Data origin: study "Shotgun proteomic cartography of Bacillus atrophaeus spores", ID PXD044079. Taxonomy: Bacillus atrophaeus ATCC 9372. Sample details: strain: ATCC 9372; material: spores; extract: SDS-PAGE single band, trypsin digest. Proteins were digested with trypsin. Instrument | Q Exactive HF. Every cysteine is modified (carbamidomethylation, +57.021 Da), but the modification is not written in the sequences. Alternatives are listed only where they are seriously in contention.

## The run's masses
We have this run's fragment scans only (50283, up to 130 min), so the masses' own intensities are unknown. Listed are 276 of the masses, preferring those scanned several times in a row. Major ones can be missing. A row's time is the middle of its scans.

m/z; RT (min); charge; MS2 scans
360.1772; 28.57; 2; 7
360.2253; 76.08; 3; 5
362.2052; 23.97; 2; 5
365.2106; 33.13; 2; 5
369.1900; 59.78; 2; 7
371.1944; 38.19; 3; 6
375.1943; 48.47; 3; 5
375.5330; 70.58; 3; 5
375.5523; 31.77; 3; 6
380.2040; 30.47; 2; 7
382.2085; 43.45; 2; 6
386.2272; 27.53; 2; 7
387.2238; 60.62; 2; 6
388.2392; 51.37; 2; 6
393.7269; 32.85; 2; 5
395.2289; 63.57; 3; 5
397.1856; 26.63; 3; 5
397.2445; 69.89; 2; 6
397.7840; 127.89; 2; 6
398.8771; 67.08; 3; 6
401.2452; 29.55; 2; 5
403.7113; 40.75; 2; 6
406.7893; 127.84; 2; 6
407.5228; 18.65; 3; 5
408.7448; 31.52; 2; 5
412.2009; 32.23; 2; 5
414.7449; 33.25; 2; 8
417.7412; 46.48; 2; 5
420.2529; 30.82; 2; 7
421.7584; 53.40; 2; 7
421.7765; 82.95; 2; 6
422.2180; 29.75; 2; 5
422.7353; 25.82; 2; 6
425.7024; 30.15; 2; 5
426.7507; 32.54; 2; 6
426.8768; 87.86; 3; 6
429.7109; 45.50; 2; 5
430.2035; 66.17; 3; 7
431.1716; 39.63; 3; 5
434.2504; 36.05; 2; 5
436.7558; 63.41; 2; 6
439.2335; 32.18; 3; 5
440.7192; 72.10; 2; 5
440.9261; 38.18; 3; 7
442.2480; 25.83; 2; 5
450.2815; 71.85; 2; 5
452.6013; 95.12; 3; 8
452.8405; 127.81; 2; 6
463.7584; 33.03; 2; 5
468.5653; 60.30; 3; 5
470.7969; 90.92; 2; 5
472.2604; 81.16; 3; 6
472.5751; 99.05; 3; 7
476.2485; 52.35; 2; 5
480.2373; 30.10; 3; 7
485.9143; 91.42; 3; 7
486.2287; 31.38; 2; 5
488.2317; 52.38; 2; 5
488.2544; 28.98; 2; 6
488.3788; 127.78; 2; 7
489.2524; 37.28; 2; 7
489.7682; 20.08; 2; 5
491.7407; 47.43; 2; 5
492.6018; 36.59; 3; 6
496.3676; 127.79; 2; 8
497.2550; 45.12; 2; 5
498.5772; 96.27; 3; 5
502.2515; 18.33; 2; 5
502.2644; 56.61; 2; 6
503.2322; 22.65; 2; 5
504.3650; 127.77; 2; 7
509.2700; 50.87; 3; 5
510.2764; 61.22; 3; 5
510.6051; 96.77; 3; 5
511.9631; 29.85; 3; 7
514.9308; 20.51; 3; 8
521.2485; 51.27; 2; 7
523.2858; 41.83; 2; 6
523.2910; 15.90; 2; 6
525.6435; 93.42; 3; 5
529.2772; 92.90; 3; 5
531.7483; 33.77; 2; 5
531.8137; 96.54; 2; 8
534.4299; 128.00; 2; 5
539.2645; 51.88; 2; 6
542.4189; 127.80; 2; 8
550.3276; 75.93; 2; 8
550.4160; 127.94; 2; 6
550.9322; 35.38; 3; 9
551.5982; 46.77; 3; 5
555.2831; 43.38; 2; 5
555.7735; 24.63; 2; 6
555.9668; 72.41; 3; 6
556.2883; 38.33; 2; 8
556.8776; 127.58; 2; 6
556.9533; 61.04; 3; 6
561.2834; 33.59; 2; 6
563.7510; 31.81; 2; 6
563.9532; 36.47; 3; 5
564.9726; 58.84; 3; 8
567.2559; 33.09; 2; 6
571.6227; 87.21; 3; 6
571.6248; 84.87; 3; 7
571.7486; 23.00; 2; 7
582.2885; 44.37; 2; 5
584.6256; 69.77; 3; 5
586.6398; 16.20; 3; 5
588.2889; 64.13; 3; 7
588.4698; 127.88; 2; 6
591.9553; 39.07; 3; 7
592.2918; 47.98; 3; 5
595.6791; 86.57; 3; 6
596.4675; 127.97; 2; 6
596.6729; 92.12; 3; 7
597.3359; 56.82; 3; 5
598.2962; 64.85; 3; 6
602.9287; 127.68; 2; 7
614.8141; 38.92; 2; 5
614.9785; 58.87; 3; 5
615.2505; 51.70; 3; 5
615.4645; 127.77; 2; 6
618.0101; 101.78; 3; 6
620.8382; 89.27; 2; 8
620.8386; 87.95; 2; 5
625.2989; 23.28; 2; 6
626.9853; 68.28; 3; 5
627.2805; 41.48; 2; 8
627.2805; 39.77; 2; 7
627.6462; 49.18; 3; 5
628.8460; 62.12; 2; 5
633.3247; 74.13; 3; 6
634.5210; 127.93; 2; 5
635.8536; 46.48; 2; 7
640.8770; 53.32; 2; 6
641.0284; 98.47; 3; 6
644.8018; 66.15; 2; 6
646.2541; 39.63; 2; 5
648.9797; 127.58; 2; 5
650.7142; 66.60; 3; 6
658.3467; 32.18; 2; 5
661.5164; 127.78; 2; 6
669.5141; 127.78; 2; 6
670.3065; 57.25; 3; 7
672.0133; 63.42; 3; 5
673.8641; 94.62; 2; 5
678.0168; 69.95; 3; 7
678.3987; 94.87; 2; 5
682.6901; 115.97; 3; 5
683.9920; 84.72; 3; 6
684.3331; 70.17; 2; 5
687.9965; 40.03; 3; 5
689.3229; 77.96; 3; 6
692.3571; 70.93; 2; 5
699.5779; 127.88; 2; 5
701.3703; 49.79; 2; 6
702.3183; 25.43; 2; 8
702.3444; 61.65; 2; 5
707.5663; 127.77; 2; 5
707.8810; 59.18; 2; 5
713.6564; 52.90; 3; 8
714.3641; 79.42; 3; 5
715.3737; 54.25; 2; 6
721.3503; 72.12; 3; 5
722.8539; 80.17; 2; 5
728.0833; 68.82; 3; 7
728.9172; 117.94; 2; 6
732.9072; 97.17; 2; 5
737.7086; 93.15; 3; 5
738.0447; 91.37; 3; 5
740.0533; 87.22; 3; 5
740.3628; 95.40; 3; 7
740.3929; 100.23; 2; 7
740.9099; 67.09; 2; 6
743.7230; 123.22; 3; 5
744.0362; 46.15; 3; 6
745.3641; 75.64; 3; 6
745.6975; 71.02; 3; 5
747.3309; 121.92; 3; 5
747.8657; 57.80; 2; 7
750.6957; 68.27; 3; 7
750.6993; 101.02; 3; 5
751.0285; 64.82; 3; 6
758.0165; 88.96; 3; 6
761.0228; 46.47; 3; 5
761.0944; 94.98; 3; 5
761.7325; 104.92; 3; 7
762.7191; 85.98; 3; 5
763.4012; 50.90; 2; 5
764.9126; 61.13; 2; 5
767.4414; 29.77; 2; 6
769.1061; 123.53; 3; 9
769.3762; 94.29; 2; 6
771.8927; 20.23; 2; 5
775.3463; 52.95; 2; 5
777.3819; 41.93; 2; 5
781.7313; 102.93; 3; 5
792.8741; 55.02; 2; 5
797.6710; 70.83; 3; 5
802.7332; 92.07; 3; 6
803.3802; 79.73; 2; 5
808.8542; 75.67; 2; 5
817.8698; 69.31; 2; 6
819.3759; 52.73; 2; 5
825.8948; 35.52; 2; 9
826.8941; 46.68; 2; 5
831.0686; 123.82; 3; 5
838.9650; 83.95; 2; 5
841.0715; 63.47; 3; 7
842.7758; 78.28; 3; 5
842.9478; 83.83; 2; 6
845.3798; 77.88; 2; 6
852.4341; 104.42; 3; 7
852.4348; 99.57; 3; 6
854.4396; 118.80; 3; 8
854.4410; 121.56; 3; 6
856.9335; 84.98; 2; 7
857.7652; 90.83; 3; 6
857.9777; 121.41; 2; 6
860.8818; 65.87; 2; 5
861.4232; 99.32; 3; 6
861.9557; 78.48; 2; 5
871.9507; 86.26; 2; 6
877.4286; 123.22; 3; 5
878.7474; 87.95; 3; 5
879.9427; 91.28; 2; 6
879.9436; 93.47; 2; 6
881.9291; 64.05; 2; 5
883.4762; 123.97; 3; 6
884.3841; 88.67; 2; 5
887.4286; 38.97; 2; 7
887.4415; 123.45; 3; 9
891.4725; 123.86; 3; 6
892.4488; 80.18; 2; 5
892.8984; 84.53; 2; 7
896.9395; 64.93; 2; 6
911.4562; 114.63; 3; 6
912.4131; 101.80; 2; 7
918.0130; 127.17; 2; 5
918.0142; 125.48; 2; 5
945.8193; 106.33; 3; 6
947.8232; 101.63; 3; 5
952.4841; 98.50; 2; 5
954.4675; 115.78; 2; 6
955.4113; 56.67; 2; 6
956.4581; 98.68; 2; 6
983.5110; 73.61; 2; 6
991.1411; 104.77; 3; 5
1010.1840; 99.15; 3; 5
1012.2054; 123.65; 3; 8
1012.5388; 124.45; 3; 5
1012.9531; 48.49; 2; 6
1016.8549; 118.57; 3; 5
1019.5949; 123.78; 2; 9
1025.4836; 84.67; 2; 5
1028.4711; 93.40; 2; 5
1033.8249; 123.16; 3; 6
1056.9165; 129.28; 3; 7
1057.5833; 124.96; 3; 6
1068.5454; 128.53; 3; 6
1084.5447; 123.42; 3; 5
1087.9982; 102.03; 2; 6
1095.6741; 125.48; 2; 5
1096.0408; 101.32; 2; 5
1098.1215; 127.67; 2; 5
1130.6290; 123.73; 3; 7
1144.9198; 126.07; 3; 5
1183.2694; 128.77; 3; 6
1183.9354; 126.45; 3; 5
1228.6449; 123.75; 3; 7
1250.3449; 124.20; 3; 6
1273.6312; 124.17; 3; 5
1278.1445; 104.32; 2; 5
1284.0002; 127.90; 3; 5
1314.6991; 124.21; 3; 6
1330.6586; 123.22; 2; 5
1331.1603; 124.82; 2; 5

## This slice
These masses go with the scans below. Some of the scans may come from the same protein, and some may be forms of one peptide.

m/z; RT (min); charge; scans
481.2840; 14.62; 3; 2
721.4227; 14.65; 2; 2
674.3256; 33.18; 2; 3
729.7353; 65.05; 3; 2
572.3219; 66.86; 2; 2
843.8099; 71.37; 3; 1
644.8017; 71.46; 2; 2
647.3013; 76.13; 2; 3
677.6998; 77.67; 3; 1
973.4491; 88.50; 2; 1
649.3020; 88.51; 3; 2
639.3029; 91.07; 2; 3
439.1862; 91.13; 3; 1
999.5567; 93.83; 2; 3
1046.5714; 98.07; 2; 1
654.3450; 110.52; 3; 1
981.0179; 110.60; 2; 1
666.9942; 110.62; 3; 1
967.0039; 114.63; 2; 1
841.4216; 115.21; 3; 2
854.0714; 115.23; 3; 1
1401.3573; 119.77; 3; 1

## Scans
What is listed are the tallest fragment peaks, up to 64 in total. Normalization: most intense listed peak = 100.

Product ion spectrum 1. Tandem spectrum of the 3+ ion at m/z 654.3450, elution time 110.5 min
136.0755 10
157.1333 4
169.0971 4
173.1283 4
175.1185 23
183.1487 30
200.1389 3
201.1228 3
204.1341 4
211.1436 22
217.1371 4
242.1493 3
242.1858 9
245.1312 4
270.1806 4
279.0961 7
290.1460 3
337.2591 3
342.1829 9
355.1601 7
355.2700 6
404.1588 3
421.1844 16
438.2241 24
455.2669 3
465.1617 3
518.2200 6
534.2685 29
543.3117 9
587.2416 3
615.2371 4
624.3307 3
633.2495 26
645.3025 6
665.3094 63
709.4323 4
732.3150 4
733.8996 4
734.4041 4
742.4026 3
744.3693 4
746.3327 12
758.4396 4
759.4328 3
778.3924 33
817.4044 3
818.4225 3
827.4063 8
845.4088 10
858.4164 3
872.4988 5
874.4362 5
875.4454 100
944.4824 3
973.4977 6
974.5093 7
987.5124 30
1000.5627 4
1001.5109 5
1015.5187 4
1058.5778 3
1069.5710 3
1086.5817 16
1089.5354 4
What it could be:
* LKLPAGEYDVPLMIMDR - 99%
Matched peaks:
136.0755  Imm-Y
169.0971  internal PA
175.1185  y1
183.1487  internal LP-CO
211.1436  internal LP
217.1371  internal LM-CO
242.1858  b2
245.1312  internal LM
279.0961  internal YD
290.1460  y2
337.2591  b3-H2O
342.1829  internal PLM
355.1601  internal PAGE
355.2700  b3
404.1588  y3-NH3
421.1844  y3
438.2241  y7++
455.2669  internal PLMI
465.1617  internal GEYD
518.2200  internal PAGEY
534.2685  y4
633.2495  internal PAGEYD
665.3094  y5
778.3924  y6
858.4164  y7-NH3
875.4454  y7
974.5093  y8
987.5124  b9
1086.5817  b10
1089.5354  y9

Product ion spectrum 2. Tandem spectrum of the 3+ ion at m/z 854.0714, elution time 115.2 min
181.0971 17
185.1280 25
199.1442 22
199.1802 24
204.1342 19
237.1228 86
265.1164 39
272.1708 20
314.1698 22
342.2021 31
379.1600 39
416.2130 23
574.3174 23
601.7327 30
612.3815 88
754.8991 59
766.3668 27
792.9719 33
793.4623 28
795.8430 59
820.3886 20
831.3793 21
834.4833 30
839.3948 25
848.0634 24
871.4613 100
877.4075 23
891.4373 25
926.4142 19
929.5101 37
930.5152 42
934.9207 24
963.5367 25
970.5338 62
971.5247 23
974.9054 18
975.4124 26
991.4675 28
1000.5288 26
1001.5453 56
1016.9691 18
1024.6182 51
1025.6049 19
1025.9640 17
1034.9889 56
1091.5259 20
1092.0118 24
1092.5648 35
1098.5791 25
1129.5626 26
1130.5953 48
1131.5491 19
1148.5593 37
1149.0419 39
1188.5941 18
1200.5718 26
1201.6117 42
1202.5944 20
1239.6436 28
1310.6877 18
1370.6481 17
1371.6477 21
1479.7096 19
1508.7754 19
What it could be:
* TYNLSLDNGGEFLQVGSDGGLLPR with a calcium ion in place of two protons (+37.947 Da) (unlocalised) - 90%
Matched peaks:
237.1228  a2
265.1164  b2
272.1708  y2
379.1600  b3
612.3815  y6
820.3886  y16++
848.0634  prec-H2O+++
871.4613  y9
877.4075  y17++
926.4142  y18-NH3++
934.9207  y18++
970.5338  y10
991.4675  y19++
1025.9640  y20-H2O++
1034.9889  y20++
1091.5259  y21++
1098.5791  y11
1148.5593  y22++

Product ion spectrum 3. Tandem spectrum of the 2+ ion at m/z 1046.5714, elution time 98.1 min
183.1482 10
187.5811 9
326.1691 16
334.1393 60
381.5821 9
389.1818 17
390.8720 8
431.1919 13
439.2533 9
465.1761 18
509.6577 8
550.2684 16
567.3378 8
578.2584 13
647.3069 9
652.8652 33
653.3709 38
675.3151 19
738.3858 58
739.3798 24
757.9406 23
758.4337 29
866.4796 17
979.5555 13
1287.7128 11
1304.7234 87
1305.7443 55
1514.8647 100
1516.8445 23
What it could be:
* FADMLPIPEVLKPHQQTK - 90%
Matched peaks:
326.1691  internal PEV
334.1393  b3
431.1919  internal ADML
439.2533  internal IPEV
465.1761  b4
550.2684  a5
578.2584  b5
652.8652  y11++
653.3709  y11++ isotope
675.3151  b6
738.3858  y6
757.9406  y13++
866.4796  y7
979.5555  y8
1287.7128  y11-NH3
1304.7234  y11
1514.8647  y13

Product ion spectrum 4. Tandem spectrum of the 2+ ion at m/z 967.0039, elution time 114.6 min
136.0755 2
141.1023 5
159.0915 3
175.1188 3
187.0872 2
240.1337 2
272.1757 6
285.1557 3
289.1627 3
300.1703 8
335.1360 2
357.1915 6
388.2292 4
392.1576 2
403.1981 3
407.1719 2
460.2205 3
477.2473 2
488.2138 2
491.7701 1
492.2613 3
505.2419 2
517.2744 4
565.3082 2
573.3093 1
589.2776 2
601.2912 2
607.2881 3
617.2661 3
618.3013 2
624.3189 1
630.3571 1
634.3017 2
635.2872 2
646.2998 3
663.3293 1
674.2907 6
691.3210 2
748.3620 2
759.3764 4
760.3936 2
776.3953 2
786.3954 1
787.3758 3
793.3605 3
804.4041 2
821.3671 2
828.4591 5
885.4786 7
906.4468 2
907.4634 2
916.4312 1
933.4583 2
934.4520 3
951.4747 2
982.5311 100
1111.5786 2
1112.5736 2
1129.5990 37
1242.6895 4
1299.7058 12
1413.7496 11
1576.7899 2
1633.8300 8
What it could be:
* LWGYNGLFPGPTIEVNR - 99%
Matched peaks:
136.0755  Imm-Y
159.0915  Imm-W
175.1188  y1
272.1757  a2
285.1557  internal NGL
289.1627  y2
300.1703  b2
335.1360  internal GYN
357.1915  b3
388.2292  y3
392.1576  internal GYNG
407.1719  internal WGY
491.7701  y9++
517.2744  y4
565.3082  y10++
617.2661  b5-NH3
630.3571  y5
634.3017  b5
663.3293  a6
674.2907  b6-NH3
691.3210  b6
786.3954  b7-H2O
787.3758  b7-NH3
804.4041  b7
828.4591  y7
885.4786  y8
933.4583  b8-H2O
934.4520  b8-NH3
951.4747  b8
982.5311  y9
1111.5786  y10-H2O
1112.5736  y10-NH3
1129.5990  y10
1242.6895  y11
1299.7058  y12
1413.7496  y13
1633.8300  y15

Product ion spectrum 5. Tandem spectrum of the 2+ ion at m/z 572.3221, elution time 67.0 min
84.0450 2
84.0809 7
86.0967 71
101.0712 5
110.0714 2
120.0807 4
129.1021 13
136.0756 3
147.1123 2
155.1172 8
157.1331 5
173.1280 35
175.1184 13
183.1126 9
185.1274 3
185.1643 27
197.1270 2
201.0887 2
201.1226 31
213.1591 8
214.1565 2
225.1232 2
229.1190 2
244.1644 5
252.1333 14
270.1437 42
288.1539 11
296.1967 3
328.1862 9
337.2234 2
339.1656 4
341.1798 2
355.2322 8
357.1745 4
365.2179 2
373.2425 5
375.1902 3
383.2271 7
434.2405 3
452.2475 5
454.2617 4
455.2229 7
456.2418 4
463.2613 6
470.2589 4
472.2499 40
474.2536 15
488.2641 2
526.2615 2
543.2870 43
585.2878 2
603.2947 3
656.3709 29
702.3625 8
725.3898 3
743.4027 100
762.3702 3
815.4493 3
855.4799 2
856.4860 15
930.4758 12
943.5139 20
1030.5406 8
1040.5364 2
What it could be:
* LSSISLAPAER - 99%
Matched peaks:
84.0450  Imm-E-H2O
86.0967  Imm-L/I
157.1331  internal LA-CO
173.1280  a2
175.1184  y1
183.1126  b2-H2O
185.1274  internal LA
201.1226  b2
270.1437  b3-H2O
288.1539  b3
383.2271  b4-H2O
455.2229  y4-NH3
463.2613  y9-H2O++
470.2589  b5-H2O
472.2499  y4
526.2615  y5-NH3
543.2870  y5
656.3709  y6
725.3898  y7-H2O
743.4027  y7
856.4860  y8
943.5139  y9
1030.5406  y10

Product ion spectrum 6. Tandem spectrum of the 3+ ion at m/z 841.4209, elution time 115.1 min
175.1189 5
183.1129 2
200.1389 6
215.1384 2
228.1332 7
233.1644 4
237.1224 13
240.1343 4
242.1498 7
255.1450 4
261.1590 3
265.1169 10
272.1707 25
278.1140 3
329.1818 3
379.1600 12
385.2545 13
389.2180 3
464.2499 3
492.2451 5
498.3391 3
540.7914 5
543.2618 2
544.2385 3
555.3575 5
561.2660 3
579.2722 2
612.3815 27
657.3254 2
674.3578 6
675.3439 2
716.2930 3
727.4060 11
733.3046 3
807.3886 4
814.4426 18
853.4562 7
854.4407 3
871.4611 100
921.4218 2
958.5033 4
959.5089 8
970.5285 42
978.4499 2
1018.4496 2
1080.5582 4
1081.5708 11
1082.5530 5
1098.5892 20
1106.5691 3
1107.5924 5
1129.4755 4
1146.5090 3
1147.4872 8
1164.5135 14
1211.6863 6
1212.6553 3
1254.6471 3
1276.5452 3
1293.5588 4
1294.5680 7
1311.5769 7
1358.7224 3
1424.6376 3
Compared with scan 2, this peptide measures about 37.95 Da lighter. Recurring here: scan 2's b2, b3, y2, y6, y9, y10 and y11.
What it could be:
* TYNLSLDNGGEFLQVGSDGGLLPR - 99%
Matched peaks:
175.1189  y1
200.1389  internal NL-CO
228.1332  internal NL
233.1644  internal FL-CO
237.1224  a2
242.1498  internal LQ
255.1450  y2-NH3
261.1590  internal FL
265.1169  b2
272.1707  y2
278.1140  internal YN
379.1600  b3
385.2545  y3
389.2180  internal FLQ
464.2499  a4
492.2451  b4
498.3391  y4
540.7914  y11-H2O++
555.3575  y5
561.2660  b5-H2O
579.2722  b5
612.3815  y6
674.3578  b6-H2O
727.4060  y7
807.3886  b7
814.4426  y8
853.4562  y9-H2O
854.4407  y9-NH3
871.4611  y9
921.4218  b8
970.5285  y10
978.4499  b9
1018.4496  b10-NH3
1081.5708  y11-NH3
1098.5892  y11
1146.5090  b11-H2O
1147.4872  b11-NH3
1164.5135  b11
1211.6863  y12
1293.5588  b12-H2O
1294.5680  b12-NH3
1311.5769  b12
1358.7224  y13

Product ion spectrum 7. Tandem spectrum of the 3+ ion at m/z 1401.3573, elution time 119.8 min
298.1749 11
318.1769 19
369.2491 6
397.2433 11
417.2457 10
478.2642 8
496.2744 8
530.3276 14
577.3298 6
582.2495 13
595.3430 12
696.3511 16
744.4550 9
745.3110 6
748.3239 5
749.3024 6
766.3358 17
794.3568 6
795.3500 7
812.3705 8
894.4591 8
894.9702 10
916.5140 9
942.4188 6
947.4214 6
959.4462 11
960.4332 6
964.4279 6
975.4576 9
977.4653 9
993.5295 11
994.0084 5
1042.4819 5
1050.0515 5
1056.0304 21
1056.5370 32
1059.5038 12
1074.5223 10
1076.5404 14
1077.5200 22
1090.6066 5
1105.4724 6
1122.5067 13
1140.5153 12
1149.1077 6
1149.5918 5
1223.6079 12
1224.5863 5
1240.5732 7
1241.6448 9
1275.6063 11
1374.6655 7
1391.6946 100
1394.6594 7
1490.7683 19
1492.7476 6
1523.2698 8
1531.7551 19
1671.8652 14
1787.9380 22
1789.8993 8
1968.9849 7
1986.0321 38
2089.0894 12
What it could be:
* TINEDGSLFYPSGPENPSPTLPTPSIVPAFCGDTILVNGK - 90%
Matched peaks:
298.1749  internal PSI
318.1769  y3
397.2433  internal PSIV
417.2457  y4
496.2744  internal PSPTL
530.3276  y5
582.2495  internal PSGPEN
595.3430  internal PTPSIV
696.3511  y13++
744.4550  y7
812.3705  b8-H2O
894.4591  y17++
916.5140  y9
959.4462  b9-H2O
960.4332  b9-NH3
977.4653  b9
993.5295  y19++
1050.0515  y20++
1059.5038  y10-NH3
1076.5404  y10
1122.5067  b10-H2O
1140.5153  b10
1149.1077  y22++
1223.6079  y11
1374.6655  y13-NH3
1391.6946  y13
1490.7683  y14
1523.2698  y30-NH3++
1531.7551  y30++
1787.9380  y17
1968.9849  y19-NH3
1986.0321  y19

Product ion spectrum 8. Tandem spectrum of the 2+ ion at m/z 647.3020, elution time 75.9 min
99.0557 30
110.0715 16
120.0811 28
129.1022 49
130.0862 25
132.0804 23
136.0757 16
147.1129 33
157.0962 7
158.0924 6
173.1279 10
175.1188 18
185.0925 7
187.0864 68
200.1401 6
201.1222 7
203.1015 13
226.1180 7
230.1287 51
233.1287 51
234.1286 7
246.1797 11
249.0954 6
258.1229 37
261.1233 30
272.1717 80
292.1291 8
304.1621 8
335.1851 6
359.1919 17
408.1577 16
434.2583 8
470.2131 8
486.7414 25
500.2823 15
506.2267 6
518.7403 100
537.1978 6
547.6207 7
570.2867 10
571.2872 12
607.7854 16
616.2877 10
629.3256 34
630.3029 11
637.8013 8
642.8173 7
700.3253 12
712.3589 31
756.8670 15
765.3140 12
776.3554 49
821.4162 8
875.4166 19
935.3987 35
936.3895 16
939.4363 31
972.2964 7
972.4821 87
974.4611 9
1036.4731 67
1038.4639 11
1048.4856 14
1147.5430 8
What it could be:
* AWPYM[Oxidation]EVEPR - 99%
Matched peaks:
136.0757  Imm-Y
158.0924  y1-NH3
175.1188  y1
230.1287  a2
258.1229  b2
272.1717  y2
408.1577  internal PYM[Oxidation]
470.2131  y7++
486.7414  y8-CH4SO++
500.2823  y4
518.7403  y8++
537.1978  internal PYM[Oxidation]E
629.3256  y5
712.3589  y6-CH4SO
765.3140  internal PYM[Oxidation]EVE
776.3554  y6
972.4821  y8-CH4SO
1036.4731  y8

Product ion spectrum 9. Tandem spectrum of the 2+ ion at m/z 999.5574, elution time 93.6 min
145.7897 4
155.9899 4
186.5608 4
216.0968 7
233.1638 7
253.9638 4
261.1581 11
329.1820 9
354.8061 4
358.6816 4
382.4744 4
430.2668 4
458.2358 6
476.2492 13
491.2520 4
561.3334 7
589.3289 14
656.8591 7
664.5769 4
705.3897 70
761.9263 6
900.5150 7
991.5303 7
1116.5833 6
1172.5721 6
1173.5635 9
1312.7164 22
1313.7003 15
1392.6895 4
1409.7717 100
What it could be:
* FLTNLPPVTDEKIQNLR - 90%
Matched peaks:
216.0968  internal TN
233.1638  a2
261.1581  b2
329.1820  internal LTN
458.2358  b4-H2O
476.2492  b4
561.3334  a5
589.3289  b5
656.8591  y11++
705.3897  y12++
761.9263  y13++
900.5150  y7
1116.5833  y9
1312.7164  y11
1409.7717  y12

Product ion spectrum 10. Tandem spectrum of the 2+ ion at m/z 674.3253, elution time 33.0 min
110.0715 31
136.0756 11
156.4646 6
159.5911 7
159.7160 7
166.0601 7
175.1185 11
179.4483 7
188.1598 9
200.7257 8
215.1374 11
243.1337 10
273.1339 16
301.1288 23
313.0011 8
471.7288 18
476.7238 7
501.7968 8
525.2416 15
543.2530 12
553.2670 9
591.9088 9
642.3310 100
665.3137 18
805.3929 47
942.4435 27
What it could be:
* EIYHYPNQQR - 99%
Matched peaks:
110.0715  Imm-H
136.0756  Imm-Y
175.1185  y1
215.1374  a2
243.1337  b2
273.1339  internal YH-CO
301.1288  internal YH
471.7288  y7++
525.2416  b4-H2O
543.2530  b4
553.2670  y8++
642.3310  y5
665.3137  prec-H2O++
805.3929  y6
942.4435  y7

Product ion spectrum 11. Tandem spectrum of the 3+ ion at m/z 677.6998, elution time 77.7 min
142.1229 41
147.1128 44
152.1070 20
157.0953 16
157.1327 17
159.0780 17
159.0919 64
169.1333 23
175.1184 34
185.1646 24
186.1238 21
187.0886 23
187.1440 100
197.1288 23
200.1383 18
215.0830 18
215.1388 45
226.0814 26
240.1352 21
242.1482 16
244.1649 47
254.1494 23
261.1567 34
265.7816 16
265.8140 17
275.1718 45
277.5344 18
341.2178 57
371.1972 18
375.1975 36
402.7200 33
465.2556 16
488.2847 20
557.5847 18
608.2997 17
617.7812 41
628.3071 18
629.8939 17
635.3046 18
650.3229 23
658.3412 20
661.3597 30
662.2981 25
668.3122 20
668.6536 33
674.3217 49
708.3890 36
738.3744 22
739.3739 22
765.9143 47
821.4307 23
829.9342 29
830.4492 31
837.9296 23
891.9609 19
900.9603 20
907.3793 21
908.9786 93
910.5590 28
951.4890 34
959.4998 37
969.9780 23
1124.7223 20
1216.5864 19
What it could be:
* LTGTQDEYGRPVLLLNNK - 99%
Matched peaks:
147.1128  y1
187.1440  a2
197.1288  b2-H2O
215.1388  b2
244.1649  a3
254.1494  b3-H2O
261.1567  y2
341.2178  internal LLN
375.1975  y3
488.2847  y4
650.3229  b12-H2O++
765.9143  y13++
821.4307  y14-NH3++
829.9342  y14++
908.9786  y16++
910.5590  y8
959.4998  y17++

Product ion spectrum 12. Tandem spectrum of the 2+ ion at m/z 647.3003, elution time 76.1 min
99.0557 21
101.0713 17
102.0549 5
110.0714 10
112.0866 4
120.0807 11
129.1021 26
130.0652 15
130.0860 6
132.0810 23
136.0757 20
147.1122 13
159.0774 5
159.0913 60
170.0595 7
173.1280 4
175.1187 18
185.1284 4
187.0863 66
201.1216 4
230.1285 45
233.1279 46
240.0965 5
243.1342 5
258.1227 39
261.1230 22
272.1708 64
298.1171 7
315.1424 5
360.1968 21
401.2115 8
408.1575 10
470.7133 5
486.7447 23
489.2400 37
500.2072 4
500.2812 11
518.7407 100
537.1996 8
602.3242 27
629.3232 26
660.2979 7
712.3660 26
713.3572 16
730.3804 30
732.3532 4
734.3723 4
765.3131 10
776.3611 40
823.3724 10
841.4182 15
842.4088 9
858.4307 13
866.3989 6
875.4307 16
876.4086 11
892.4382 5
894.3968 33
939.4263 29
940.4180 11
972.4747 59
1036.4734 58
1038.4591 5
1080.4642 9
Same precursor as scan 8 and at about the same time. The peaks in common include scan 8's b2, y1, y2, y4, y5, y6, y8 and y8++.
What it could be:
* AWPYM[Oxidation]EVEPR - 99%
Matched peaks:
102.0549  Imm-E
112.0866  Imm-R-NH3
136.0757  Imm-Y
159.0913  Imm-W
175.1187  y1
230.1285  a2
233.1279  internal PY-CO
258.1227  b2
261.1230  internal PY
272.1708  y2
401.2115  y3
408.1575  internal PYM[Oxidation]
486.7447  y8-CH4SO++
500.2812  y4
518.7407  y8++
537.1996  internal PYM[Oxidation]E
629.3232  y5
765.3131  internal PYM[Oxidation]EVE
776.3611  y6
939.4263  y7
972.4747  y8-CH4SO
1036.4734  y8

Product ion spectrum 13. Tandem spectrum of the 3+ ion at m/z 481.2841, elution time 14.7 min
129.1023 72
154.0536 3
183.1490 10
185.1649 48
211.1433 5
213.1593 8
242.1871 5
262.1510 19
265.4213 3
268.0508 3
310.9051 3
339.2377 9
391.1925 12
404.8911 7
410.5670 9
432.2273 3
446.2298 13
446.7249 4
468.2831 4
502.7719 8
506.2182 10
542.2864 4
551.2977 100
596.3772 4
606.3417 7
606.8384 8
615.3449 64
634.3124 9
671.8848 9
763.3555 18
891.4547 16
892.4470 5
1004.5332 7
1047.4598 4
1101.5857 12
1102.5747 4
What it could be:
* VIKPLKEKDESR - 99%
Matched peaks:
185.1649  a2
211.1433  b4-NH3++
213.1593  b2
242.1871  internal IK
262.1510  y2
339.2377  internal IKP
391.1925  y3
410.5670  y10+++
446.2298  y7++
468.2831  internal PLKE
502.7719  y8++
506.2182  y4
542.2864  y9-H2O++
551.2977  y9++
596.3772  internal PLKEK
606.3417  y10-H2O++
606.8384  y10-NH3++
615.3449  y10++
634.3124  y5
671.8848  y11++
763.3555  y6
891.4547  y7
1004.5332  y8
1101.5857  y9

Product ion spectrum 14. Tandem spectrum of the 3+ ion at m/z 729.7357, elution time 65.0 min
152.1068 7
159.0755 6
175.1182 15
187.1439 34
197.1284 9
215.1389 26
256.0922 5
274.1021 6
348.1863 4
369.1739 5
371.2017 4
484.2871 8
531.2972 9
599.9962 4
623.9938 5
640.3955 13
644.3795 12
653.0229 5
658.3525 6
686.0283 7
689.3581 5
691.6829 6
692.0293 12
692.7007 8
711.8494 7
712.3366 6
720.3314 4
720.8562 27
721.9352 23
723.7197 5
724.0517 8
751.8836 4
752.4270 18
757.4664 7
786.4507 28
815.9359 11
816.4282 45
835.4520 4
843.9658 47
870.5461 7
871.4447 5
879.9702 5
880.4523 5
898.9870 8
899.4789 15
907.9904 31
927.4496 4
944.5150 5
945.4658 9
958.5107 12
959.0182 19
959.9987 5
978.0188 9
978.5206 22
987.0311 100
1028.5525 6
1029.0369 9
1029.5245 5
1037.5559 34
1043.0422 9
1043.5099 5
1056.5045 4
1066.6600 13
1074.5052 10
Relative to scan 11, this peptide measures about 156.11 Da heavier. Recurring here: scan 11's b2. Shifted by that mass, divided by the ion's charge: that scan's y3 to 531.2972 (y4 here), y4 to 644.3795 (y5 here), y8 to 1066.6600 (y9 here), y13++ to 843.9658 (y14++ here), y14++ to 907.9904 (y15++ here).
What it could be:
* LTGTQDEYGRPVLLLNNKR - 99%
Matched peaks:
159.0755  internal TG
175.1182  y1
187.1439  a2
197.1284  b2-H2O
215.1389  b2
531.2972  y4
640.3955  y11++
644.3795  y5
658.3525  y17+++
721.9352  y12++
723.7197  prec-H2O+++
724.0517  prec-NH3+++
757.4664  y6
786.4507  y13++
835.4520  y14-NH3++
843.9658  y14++
870.5461  y7
898.9870  y15-H2O++
899.4789  y15-NH3++
907.9904  y15++
958.5107  y16++
959.0182  y16++ isotope
978.0188  y17-H2O++
978.5206  y17-NH3++
987.0311  y17++
1028.5525  y18-H2O++
1029.0369  y18-NH3++
1037.5559  y18++
1066.6600  y9

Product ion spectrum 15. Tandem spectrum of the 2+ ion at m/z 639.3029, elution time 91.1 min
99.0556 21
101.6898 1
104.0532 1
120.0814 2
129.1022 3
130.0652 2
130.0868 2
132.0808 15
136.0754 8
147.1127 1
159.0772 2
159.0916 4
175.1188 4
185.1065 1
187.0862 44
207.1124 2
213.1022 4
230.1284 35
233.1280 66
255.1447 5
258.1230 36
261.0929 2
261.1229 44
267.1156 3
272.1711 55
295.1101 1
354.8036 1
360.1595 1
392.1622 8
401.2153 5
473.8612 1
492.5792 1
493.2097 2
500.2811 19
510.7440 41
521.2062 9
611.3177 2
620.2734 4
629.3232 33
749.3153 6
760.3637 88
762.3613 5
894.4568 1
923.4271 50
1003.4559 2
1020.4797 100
Relative to scan 12, this peptide measures about 15.99 Da lighter. Shared peaks include scan 12's b2, y1, y2, y3, y4 and y5. Shifted by that mass, divided by the ion's charge: scan 12's y6 to 760.3637, y7 to 923.4271, y8 to 1020.4797, y8++ to 510.7440.
What it could be:
* AWPYMEVEPR - 99%
Matched peaks:
104.0532  Imm-M
136.0754  Imm-Y
159.0916  Imm-W
175.1188  y1
230.1284  a2
233.1280  internal PY-CO
255.1447  y2-NH3
258.1230  b2
261.1229  internal PY
267.1156  internal YM-CO
272.1711  y2
295.1101  internal YM
360.1595  internal MEV
392.1622  internal PYM
401.2153  y3
500.2811  y4
510.7440  y8++
521.2062  internal PYME
611.3177  y5-H2O
620.2734  internal PYMEV
629.3232  y5
749.3153  internal PYMEVE
760.3637  y6
923.4271  y7
1003.4559  y8-NH3
1020.4797  y8

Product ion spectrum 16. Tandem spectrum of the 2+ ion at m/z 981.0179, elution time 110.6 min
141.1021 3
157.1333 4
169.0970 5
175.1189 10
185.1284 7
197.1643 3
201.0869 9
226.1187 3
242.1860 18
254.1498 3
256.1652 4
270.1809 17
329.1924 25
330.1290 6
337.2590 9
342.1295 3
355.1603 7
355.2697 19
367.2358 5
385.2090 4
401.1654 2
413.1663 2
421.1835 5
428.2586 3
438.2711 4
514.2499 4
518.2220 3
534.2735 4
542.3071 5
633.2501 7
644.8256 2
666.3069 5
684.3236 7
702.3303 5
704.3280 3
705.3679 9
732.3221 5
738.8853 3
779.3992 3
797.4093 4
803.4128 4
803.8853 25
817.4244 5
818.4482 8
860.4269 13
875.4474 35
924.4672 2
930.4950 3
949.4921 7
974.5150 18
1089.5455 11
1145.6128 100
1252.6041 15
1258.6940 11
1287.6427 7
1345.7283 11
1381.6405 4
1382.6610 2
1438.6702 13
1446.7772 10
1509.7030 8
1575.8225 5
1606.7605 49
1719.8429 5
The same neutral mass as scan 1, in a different charge state and at about the same time. Shared peaks include scan 1's b2, b3, y1, y3, y4, y7, y8 and y9.
What it could be:
* LKLPAGEYDVPLMIMDR - 99%
Matched peaks:
141.1021  internal PA-CO
169.0970  internal PA
175.1189  y1
226.1187  internal PAG
242.1860  b2
337.2590  b3-H2O
355.1603  internal PAGE
355.2697  b3
421.1835  y3
518.2220  internal PAGEY
534.2735  y4
633.2501  internal PAGEYD
803.8853  y14++
860.4269  y15++
875.4474  y7
924.4672  y16++
974.5150  y8
1089.5455  y9
1252.6041  y10
1381.6405  y11
1438.6702  y12
1509.7030  y13
1606.7605  y14
1719.8429  y15

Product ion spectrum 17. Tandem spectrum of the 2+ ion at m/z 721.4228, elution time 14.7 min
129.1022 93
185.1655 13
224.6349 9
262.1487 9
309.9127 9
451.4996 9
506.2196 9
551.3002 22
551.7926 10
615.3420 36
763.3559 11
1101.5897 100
Same neutral mass as scan 13, at another charge and at about the same time. Recurring here: that scan's y2, y4, y6, y9, y9++ and y10++.
What it could be:
* VIKPLKEKDESR - 90%
Matched peaks:
185.1655  a2
262.1487  y2
506.2196  y4
551.3002  y9++
615.3420  y10++
763.3559  y6
1101.5897  y9

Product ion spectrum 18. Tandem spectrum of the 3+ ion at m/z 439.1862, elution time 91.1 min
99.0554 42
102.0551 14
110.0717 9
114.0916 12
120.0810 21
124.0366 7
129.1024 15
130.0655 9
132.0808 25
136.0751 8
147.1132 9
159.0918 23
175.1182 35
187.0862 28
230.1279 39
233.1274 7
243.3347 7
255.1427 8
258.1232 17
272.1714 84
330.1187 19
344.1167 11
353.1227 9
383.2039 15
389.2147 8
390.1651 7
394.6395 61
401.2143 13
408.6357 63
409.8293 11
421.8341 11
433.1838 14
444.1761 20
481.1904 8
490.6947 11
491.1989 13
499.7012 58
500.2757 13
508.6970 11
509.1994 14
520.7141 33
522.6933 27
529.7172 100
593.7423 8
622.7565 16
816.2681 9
Relative to scan 15, this peptide measures about 37.95 Da heavier. Shared peaks include that scan's b2, y1, y2 and y3. Shifted by that mass, divided by the ion's charge: that scan's y8++ to 529.7172.
What it could be:
* AWPYMEVEPR and a calcium ion in place of two protons (+37.947 Da), position not fixed by the fragments - 90%
Matched peaks:
102.0551  Imm-E
136.0751  Imm-Y
159.0918  Imm-W
175.1182  y1
230.1279  a2
255.1427  y2-NH3
258.1232  b2
272.1714  y2
383.2039  y3-H2O
401.2143  y3
433.1838  prec-H2O+++
481.1904  y7++
520.7141  y8-H2O++
529.7172  y8++
622.7565  y9++
816.2681  b6

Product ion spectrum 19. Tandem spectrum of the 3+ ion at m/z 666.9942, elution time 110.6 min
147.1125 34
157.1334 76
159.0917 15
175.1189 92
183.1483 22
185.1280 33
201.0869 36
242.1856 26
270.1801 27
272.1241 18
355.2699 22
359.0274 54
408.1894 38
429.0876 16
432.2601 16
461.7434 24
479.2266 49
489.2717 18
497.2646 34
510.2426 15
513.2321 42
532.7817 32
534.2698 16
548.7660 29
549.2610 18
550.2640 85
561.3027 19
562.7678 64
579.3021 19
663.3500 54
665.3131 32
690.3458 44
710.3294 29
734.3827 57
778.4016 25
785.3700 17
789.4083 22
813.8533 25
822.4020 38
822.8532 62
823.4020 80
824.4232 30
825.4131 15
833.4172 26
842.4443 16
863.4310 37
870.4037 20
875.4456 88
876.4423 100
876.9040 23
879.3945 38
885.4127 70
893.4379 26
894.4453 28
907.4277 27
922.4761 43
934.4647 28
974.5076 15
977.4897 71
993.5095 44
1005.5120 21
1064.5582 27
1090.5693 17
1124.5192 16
Against scan 16, the neutral mass is about 37.94 Da heavier. The peaks in common include that scan's b2, b3, y1, y4, y7 and y8. Shifted by that mass, divided by the ion's charge: that scan's y14++ to 822.8532, y15++ to 879.3945.
What it could be:
* LKLPAGEYDVPLMIMDR + a calcium ion in place of two protons (+37.947 Da) (site open) - 90%
Matched peaks:
175.1189  y1
242.1856  b2
355.2699  b3
513.2321  b9++
534.2698  y4
562.7678  b10++
665.3131  y5
778.4016  y6
813.8533  y14-H2O++
822.8532  y14++
870.4037  y15-H2O++
875.4456  y7
879.3945  y15++
974.5076  y8
1124.5192  b10

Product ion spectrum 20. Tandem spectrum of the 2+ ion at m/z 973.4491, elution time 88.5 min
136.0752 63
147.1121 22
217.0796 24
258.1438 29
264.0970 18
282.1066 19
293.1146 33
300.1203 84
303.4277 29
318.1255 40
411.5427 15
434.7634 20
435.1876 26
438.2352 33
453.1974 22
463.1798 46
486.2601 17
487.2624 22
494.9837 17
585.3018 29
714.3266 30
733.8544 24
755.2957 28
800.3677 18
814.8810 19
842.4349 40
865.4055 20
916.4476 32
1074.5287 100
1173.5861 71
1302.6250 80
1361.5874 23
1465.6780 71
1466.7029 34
What it could be:
* ESTYYEVTMKEFYQK - 99%
Matched peaks:
136.0752  Imm-Y
147.1121  y1
217.0796  b2
258.1438  y2-NH3
300.1203  b3-H2O
318.1255  b3
438.2352  y3
463.1798  b4-H2O
585.3018  y4
714.3266  y5
755.2957  b6-H2O
814.8810  y12++
842.4349  y6
865.4055  y13++
1074.5287  y8
1173.5861  y9
1302.6250  y10
1361.5874  b11
1465.6780  y11

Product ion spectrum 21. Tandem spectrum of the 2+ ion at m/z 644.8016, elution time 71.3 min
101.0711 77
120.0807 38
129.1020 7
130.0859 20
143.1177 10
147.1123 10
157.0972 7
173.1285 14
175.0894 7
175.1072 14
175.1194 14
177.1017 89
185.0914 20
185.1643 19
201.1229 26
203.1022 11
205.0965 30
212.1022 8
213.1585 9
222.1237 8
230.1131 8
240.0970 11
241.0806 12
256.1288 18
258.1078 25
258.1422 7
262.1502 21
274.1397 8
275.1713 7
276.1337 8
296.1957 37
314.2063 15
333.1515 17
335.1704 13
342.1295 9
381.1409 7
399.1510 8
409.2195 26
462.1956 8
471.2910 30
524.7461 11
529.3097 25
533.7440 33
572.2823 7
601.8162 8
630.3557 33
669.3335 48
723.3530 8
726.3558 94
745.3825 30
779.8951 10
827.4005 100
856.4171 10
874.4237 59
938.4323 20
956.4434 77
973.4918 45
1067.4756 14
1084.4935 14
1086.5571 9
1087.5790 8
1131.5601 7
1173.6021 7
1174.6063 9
What it could be:
* GFQETGPYFSR - 99%
Matched peaks:
101.0711  Imm-Q
120.0807  Imm-F
175.1194  y1
177.1017  a2
205.0965  b2
230.1131  internal QE-CO
240.0970  internal QE-H2O
256.1288  internal TGP
258.1078  internal QE
262.1502  y2
276.1337  internal FQ
333.1515  b3
335.1704  y5++
409.2195  y3
462.1956  b4
533.7440  y9-H2O++
572.2823  y4
669.3335  y5
726.3558  y6
827.4005  y7
938.4323  y8-H2O
956.4434  y8
1067.4756  y9-NH3
1084.4935  y9
Probably mixed in: ISIVEDTPGVTR (2+), giving b2 201.1229, b3 314.2063, y5 529.3097, y6 630.3557, y7 745.3825, y8 874.4237, y9 973.4918, y11 1173.6021

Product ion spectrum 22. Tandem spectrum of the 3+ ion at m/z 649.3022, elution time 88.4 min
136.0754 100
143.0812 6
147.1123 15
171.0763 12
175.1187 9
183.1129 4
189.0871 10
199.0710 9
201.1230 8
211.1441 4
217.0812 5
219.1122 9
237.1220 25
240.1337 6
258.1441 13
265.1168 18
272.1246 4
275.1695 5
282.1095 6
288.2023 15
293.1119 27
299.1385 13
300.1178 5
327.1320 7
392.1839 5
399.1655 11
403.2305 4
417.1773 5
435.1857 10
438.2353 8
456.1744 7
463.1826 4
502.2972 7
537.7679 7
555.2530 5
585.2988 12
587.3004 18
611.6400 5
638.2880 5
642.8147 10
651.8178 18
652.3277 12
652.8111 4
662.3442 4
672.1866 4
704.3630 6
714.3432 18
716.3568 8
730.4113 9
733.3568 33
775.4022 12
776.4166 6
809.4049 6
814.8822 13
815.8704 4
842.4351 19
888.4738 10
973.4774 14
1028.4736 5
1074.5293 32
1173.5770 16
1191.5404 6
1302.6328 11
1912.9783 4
Same neutral mass as scan 20, in a different charge state and at about the same time. Recurring here: that scan's y3, y4, y5, y6, y8, y9, y10 and y12++.
What it could be:
* ESTYYEVTMKEFYQK - 99%
Matched peaks:
136.0754  Imm-Y
147.1123  y1
183.1129  internal VT-H2O
189.0871  a2
199.0710  b2-H2O
201.1230  internal VT
217.0812  b2
237.1220  internal TY-CO
258.1441  y2-NH3
265.1168  internal TY
275.1695  y2
293.1119  internal YE
299.1385  internal YY-CO
300.1178  b3-H2O
327.1320  internal YY
438.2353  y3
456.1744  internal YYE
463.1826  b4-H2O
537.7679  y8++
585.2988  y4
587.3004  y9++
642.8147  y10-H2O++
651.8178  y10++
714.3432  y5
733.3568  y11++
814.8822  y12++
842.4351  y6
973.4774  y7
1074.5293  y8
1173.5770  y9
1302.6328  y10

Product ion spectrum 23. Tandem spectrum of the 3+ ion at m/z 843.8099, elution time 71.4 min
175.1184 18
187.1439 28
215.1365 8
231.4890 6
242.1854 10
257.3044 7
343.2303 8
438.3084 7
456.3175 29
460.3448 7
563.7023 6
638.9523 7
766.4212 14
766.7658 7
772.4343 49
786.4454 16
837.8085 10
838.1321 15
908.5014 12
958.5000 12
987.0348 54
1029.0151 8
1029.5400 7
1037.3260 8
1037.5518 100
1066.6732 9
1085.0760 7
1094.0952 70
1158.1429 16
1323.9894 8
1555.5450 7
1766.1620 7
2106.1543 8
Compared with scan 14, this peptide measures about 342.22 Da heavier. Shared peaks include that scan's y1, y9, y13++, y17++ and y18++. Moved by the same mass, divided by the ion's charge: scan 14's y17+++ to 772.4343 (y20+++ here).
What it could be:
* TLKLTGTQDEYGRPVLLLNNKR - 90%
Matched peaks:
175.1184  y1
187.1439  a2
215.1365  b2
242.1854  internal LK
343.2303  b3
438.3084  b4-H2O
456.3175  b4
772.4343  y20+++
786.4454  y13++
837.8085  prec-H2O+++
838.1321  prec-NH3+++
987.0348  y17++
1037.5518  y18++
1066.6732  y9
1085.0760  y19-H2O++
1094.0952  y19++
1158.1429  y20++

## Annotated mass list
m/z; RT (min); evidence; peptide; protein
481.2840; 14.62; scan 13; VIKPLKEKDESR; Spore copper-dependent laccase (Outer coat) (A0ABN3Z8T9)
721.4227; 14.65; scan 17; VIKPLKEKDESR; Spore copper-dependent laccase (Outer coat) (A0ABN3Z8T9)
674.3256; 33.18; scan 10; EIYHYPNQQR; Spore copper-dependent laccase (Outer coat) (A0ABN3Z8T9)
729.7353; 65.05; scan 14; LTGTQDEYGRPVLLLNNKR; Spore copper-dependent laccase (Outer coat) (A0ABN3Z8T9)
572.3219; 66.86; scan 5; LSSISLAPAER; Spore copper-dependent laccase (Outer coat) (A0ABN3Z8T9)
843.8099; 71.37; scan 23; TLKLTGTQDEYGRPVLLLNNKR; Spore copper-dependent laccase (Outer coat) (A0ABN3Z8T9)
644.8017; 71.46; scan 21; GFQETGPYFSR; Spore copper-dependent laccase (Outer coat) (A0ABN3Z8T9)
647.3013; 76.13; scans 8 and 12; AWPYM[Oxidation]EVEPR; Spore copper-dependent laccase (Outer coat) (A0ABN3Z8T9)
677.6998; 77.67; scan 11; LTGTQDEYGRPVLLLNNK; Spore copper-dependent laccase (Outer coat) (A0ABN3Z8T9)
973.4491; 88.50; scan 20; ESTYYEVTMKEFYQK; Spore copper-dependent laccase (Outer coat) (A0ABN3Z8T9)
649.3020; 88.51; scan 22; ESTYYEVTMKEFYQK; Spore copper-dependent laccase (Outer coat) (A0ABN3Z8T9)
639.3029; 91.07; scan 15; AWPYMEVEPR; Spore copper-dependent laccase (Outer coat) (A0ABN3Z8T9)
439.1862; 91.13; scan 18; AWPYMEVEPR with a calcium ion in place of two protons (+37.947 Da); the site is not settled; Spore copper-dependent laccase (Outer coat) (A0ABN3Z8T9)
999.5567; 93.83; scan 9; FLTNLPPVTDEKIQNLR; Spore copper-dependent laccase (Outer coat) (A0ABN3Z8T9)
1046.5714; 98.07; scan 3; FADMLPIPEVLKPHQQTK; Spore copper-dependent laccase (Outer coat) (A0ABN3Z8T9)
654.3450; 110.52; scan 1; LKLPAGEYDVPLMIMDR; Spore copper-dependent laccase (Outer coat) (A0ABN3Z8T9)
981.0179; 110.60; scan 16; LKLPAGEYDVPLMIMDR; Spore copper-dependent laccase (Outer coat) (A0ABN3Z8T9)
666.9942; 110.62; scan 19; LKLPAGEYDVPLMIMDR with a calcium ion in place of two protons (+37.947 Da); the site is not settled; Spore copper-dependent laccase (Outer coat) (A0ABN3Z8T9)
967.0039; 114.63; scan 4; LWGYNGLFPGPTIEVNR; Spore copper-dependent laccase (Outer coat) (A0ABN3Z8T9)
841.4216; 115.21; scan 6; TYNLSLDNGGEFLQVGSDGGLLPR; Spore copper-dependent laccase (Outer coat) (A0ABN3Z8T9)
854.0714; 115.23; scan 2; TYNLSLDNGGEFLQVGSDGGLLPR plus a calcium ion in place of two protons (+37.947 Da), site not determined; Spore copper-dependent laccase (Outer coat) (A0ABN3Z8T9)
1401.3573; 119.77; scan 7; TINEDGSLFYPSGPENPSPTLPTPSIVPAFCGDTILVNGK; Spore copper-dependent laccase (Outer coat) (A0ABN3Z8T9)

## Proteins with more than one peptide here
- Scans 1, 2, 3, 4, 5, 6, 7, 8, 9, 10, 11, 12, 13, 14, 15, 16, 17, 18, 19, 20, 21, 22 and 23: 15 peptides of Spore copper-dependent laccase (Outer coat) (BATR1942_00660, A0ABN3Z8T9). These scans cover residues 6-38, 48-64, 126-146, 182-248, 262-285, 289-299, 339-350 and 354-392 of its 513 residues.